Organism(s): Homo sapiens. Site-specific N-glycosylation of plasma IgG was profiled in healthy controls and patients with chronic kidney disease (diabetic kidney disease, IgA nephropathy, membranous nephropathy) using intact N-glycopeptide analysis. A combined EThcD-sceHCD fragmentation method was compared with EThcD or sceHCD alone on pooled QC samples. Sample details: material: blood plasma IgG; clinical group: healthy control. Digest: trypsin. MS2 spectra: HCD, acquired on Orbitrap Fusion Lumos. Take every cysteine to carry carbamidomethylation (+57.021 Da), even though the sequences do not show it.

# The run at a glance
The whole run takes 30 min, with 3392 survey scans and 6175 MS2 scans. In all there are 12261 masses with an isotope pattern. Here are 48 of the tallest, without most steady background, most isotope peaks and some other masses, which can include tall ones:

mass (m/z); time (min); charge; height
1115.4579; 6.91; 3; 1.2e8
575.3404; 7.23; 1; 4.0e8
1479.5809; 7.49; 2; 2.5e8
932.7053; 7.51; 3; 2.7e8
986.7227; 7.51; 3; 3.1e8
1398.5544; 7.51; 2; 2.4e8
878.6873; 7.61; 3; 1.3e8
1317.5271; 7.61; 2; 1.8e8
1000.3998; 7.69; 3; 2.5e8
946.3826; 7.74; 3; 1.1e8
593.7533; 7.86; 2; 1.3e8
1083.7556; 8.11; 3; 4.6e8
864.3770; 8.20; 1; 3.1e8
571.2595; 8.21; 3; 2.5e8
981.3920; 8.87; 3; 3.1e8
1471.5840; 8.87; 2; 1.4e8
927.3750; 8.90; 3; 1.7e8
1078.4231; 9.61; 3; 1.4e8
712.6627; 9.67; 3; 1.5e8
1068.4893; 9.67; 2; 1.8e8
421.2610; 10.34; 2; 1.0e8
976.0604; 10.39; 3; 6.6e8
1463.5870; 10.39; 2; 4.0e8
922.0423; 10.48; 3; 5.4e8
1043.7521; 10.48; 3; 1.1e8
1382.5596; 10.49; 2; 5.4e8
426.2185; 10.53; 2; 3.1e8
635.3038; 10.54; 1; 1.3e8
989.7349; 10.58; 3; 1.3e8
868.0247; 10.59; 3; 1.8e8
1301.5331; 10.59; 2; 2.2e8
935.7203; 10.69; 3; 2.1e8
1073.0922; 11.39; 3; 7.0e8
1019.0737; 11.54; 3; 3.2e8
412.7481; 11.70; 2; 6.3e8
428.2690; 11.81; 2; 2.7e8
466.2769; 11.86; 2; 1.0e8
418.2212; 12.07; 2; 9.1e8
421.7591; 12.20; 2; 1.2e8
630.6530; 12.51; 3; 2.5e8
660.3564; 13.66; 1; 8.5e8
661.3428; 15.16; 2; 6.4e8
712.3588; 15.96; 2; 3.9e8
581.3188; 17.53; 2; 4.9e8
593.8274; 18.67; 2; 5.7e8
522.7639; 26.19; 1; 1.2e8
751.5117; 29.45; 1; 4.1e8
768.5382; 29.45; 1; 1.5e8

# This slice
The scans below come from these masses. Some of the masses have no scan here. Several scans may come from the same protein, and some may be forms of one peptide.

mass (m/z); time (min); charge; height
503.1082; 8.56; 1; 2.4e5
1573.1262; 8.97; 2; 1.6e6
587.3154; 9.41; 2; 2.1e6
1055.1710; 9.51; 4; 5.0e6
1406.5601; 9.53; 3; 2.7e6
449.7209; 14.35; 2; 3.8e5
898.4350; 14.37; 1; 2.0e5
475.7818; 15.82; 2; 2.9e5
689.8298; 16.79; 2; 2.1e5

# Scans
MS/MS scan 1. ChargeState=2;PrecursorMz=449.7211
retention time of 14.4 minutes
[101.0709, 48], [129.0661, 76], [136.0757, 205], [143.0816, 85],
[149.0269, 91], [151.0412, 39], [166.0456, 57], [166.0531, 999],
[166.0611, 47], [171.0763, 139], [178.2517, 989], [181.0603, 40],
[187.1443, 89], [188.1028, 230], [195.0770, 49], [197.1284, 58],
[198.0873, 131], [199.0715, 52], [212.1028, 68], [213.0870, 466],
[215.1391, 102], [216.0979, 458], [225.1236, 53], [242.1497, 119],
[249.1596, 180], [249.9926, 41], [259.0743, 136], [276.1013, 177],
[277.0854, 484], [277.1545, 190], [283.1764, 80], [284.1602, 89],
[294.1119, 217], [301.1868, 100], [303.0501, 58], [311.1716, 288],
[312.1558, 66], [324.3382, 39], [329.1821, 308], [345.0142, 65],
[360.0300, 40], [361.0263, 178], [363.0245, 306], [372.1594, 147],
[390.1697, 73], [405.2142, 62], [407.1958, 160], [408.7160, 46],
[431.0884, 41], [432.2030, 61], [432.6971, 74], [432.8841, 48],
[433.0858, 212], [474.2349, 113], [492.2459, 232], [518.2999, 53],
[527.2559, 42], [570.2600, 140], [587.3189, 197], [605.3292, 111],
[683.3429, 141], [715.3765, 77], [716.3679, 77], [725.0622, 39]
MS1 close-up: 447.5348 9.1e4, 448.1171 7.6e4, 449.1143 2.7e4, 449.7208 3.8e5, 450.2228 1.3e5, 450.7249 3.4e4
Ions assigned: 166.05: y1, 277.09: y2-NH3, 216.10: b2, 329.18: b3, 311.17: b3-H2O, 492.25: b4, 188.10: a2, 294.11: y2, 136.08: immonium Y, 587.32: b5-H2O, 277.15: int LY, 249.16: int LY-CO, 276.10: y2-H2O, 407.20: y3, 683.34: y5, 570.26: y4, 198.09: b2-H2O, 242.15: int LQ, 474.23: b4-H2O, 605.33: b5, 215.14: int TL, 301.19: a3, 187.14: int TL-CO, 716.37: b6-NH3, 715.38: b6-H2O, 390.17: y3-NH3, 312.16: b3-NH3, 405.21: int YLQ, 197.13: int TL-H2O, 518.30: int LYLQ, 199.07: b2-NH3, 101.07: immonium Q
Leading candidate: NTLYLQM[+15.9949] - 99%
Source protein: Immunoglobulin heavy variable 3-23 (IGHV3-23, P01764) (or a close relative)

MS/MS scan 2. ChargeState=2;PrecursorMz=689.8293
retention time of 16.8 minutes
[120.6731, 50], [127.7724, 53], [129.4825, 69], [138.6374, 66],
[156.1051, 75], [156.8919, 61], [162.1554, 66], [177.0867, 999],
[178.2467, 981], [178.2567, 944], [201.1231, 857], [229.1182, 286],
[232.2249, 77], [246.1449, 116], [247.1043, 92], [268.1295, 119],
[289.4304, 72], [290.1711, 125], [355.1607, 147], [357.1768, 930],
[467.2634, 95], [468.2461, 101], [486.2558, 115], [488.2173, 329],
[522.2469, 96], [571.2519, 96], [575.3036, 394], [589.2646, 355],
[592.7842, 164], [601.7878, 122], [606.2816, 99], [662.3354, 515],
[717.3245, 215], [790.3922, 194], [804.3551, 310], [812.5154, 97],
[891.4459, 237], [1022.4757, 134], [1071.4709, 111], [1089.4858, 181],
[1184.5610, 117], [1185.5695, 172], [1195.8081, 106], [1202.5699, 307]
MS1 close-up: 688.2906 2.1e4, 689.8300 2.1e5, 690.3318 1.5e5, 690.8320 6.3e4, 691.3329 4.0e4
Ions assigned: 177.09: y2, 357.18: b3, 201.12: a2, 662.34: y7, 575.30: y6, 589.26: b5, 488.22: b4, 804.36: b7, 1202.57: b11, 229.12: b2, 891.45: y9, 717.32: b6, 790.39: y8, 1089.49: b10, 1022.48: y10, 290.17: y3, 1184.56: b11-H2O, 486.26: int PSTLS, 1071.47: b10-H2O, 571.25: b5-H2O
Leading candidate: DIQMTQSPSTLSA - 99%
Source protein: Immunoglobulin kappa light chain (P0DOX7) (or a close relative)

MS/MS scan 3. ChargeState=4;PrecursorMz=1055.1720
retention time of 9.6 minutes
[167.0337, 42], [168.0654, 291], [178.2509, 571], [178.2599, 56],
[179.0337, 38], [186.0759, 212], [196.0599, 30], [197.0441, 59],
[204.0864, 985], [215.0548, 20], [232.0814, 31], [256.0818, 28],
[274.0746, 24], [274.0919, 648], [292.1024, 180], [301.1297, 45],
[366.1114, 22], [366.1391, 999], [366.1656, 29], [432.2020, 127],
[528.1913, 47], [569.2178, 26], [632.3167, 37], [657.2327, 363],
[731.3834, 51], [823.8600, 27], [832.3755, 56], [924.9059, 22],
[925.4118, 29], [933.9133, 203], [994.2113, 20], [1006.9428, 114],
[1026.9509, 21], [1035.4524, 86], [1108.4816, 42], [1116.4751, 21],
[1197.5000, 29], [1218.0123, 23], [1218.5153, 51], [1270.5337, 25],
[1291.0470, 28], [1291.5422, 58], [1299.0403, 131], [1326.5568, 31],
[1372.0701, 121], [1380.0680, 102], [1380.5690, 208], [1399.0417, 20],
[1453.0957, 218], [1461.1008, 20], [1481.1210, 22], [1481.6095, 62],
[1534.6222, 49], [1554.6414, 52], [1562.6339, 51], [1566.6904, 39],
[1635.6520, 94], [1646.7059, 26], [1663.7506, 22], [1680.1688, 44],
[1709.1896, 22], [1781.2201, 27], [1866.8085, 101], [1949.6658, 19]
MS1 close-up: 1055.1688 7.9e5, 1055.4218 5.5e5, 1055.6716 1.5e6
Ions assigned: 366.14: ox HexHexNAc, 204.09: ox HexNAc, 274.09: ox NeuAc-H2O, 657.23: ox HexHexNAcNeuAc, 168.07: ox HexNAc-2H2O, 186.08: ox HexNAc-H2O, 933.91: Y1^2, 292.10: ox NeuAc, 432.20: y3, 1006.94: Y1+Fuc^2, 1866.81: Y1, 1035.45: Y2^2, 832.38: Y0^2, 731.38: y6, 528.19: ox Hex2HexNAc, 301.13: b2, 1108.48: Y2+Fuc^2, 632.32: y5, 1197.50: Y4^2, 1663.75: Y0, 1116.48: b10-NH3
Leading candidate: HYTN[+2553.9097]SSQDVTVPCR - 90%
Source protein: Immunoglobulin alpha-2 heavy chain (P0DOX2) (or a close relative)

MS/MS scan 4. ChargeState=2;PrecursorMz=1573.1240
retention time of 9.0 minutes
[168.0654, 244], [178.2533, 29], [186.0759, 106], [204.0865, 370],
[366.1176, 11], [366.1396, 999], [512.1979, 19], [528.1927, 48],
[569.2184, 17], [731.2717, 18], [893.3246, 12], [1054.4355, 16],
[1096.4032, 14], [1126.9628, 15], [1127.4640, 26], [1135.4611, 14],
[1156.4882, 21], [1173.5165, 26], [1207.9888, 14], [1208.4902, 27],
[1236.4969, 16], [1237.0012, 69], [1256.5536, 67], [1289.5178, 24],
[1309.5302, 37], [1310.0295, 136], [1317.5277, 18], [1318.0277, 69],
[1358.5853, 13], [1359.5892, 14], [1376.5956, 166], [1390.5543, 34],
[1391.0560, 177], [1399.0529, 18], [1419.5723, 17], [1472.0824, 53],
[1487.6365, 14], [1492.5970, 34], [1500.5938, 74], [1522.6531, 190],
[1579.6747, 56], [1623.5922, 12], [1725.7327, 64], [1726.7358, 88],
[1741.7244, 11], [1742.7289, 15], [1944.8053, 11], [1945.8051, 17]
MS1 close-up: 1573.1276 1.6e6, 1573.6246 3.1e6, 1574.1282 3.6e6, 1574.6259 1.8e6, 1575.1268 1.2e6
Ions assigned: none made
Leading candidate: not identified

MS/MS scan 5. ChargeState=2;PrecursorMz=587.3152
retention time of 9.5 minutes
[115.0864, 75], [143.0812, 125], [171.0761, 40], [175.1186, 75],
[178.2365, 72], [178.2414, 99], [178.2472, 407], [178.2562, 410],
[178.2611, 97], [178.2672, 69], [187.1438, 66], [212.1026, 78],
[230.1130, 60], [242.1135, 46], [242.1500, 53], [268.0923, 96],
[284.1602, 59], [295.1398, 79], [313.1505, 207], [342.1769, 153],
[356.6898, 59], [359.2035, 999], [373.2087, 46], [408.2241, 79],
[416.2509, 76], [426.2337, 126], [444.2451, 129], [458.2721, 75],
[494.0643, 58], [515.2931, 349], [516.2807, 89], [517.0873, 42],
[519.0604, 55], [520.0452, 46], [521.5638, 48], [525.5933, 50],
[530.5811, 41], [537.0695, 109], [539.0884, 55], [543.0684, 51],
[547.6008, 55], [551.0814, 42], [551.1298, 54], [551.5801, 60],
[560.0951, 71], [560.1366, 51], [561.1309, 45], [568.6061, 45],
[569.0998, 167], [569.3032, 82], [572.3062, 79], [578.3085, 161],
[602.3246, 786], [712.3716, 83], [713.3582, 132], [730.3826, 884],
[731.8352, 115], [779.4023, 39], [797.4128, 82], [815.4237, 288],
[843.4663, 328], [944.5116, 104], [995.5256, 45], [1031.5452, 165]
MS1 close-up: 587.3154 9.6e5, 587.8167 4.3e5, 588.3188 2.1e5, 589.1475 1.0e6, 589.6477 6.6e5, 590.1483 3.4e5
Ions assigned: 359.20: y3, 730.38: y7, 602.32: y6, 515.29: y5, 843.47: y8, 815.42: b9, 313.15: b4-H2O, 1031.55: y10, 578.31: precursor-H2O^2, 342.18: y3-NH3, 713.36: y7-NH3, 444.25: b5, 426.23: b5-H2O, 143.08: b2, 944.51: y9, 516.28: y10^2, 712.37: y7-H2O, 797.41: b9-H2O, 572.31: b6, 212.10: b3-H2O, 416.25: a5, 458.27: y4, 115.09: a2, 175.12: y1, 230.11: b3, 284.16: int VPS, 356.69: y7-H2O^2, 242.15: int LQ, 373.21: int ASTL
Leading candidate: AASTLQSGVPSR - 99%
Source protein: Immunoglobulin kappa variable 1-27 (IGKV1-27, A0A075B6S5) (or a close relative)

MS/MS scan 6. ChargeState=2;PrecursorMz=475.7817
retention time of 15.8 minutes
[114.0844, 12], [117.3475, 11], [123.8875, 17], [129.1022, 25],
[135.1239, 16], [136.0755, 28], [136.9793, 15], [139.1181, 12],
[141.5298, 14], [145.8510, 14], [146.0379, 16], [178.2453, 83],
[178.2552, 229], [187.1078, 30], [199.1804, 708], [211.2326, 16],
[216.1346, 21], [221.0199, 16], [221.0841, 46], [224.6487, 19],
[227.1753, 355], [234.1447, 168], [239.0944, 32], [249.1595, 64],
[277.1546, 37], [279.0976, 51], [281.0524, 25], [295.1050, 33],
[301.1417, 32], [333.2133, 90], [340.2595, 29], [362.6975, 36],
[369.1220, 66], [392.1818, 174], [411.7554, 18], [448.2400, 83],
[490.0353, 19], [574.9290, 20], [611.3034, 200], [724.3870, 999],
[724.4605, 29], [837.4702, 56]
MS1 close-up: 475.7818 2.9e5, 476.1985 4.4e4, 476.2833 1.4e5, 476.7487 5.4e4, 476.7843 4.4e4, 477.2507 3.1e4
Ions assigned: 724.39: y7, 199.18: a2, 227.18: b2, 611.30: y6, 448.24: y5, 249.16: int IY-CO, 837.47: y8, 277.15: int IY, 340.26: b3, 136.08: immonium Y
Leading candidate: LLIYAASSL - 95%
Source protein: Immunoglobulin kappa variable 1-39 (IGKV1-39, P01597) (or a close relative)

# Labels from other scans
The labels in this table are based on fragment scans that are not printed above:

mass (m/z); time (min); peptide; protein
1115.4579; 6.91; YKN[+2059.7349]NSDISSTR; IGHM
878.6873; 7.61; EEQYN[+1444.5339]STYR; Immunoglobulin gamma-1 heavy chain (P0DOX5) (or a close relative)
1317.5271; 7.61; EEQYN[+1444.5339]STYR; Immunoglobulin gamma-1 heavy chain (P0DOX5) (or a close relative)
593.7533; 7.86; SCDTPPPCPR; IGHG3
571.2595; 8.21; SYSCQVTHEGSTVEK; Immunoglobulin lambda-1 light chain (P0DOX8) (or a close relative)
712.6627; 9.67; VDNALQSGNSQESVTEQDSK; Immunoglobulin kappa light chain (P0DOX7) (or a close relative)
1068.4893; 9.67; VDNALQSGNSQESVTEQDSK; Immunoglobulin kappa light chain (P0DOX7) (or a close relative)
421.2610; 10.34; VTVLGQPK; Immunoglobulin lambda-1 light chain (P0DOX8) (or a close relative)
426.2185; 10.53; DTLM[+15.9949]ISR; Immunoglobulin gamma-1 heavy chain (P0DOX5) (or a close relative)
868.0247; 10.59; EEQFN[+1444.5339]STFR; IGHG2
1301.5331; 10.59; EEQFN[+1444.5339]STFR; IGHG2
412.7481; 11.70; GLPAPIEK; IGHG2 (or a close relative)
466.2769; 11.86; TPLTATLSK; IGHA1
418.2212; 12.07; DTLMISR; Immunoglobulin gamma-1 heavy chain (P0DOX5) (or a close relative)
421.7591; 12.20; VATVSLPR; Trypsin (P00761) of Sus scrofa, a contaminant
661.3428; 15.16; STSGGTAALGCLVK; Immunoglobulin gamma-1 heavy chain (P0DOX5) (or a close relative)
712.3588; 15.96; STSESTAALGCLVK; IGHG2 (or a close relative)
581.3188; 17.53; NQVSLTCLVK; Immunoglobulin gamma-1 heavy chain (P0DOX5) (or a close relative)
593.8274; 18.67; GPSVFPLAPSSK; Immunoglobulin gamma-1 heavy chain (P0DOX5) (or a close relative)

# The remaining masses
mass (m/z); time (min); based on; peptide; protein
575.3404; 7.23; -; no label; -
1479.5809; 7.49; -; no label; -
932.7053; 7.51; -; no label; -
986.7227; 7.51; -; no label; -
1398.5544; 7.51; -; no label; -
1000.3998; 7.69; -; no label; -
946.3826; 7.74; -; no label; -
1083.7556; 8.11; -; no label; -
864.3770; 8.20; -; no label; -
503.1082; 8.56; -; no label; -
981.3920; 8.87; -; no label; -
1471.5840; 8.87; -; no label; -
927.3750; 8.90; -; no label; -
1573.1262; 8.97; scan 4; no label; -
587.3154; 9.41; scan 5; AASTLQSGVPSR; IGKV1-27 (or a close relative)
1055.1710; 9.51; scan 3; HYTN[+2553.9097]SSQDVTVPCR; Immunoglobulin alpha-2 heavy chain (P0DOX2) (or a close relative)
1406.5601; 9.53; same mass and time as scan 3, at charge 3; HYTN[+2553.9097]SSQDVTVPCR; Immunoglobulin alpha-2 heavy chain (P0DOX2) (or a close relative)
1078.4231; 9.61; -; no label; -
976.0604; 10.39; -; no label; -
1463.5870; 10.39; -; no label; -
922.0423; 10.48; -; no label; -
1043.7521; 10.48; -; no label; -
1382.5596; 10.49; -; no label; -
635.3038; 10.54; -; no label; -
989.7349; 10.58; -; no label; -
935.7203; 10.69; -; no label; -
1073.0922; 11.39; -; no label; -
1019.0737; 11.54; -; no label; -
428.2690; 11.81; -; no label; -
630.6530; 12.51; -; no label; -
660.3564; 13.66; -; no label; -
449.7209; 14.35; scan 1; NTLYLQM[+15.9949]; IGHV3-23 (or a close relative)
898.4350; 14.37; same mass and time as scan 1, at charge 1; NTLYLQM[+15.9949]; IGHV3-23 (or a close relative)
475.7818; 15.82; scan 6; LLIYAASSL; IGKV1-39 (or a close relative)
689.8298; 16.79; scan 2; DIQMTQSPSTLSA; Immunoglobulin kappa light chain (P0DOX7) (or a close relative)
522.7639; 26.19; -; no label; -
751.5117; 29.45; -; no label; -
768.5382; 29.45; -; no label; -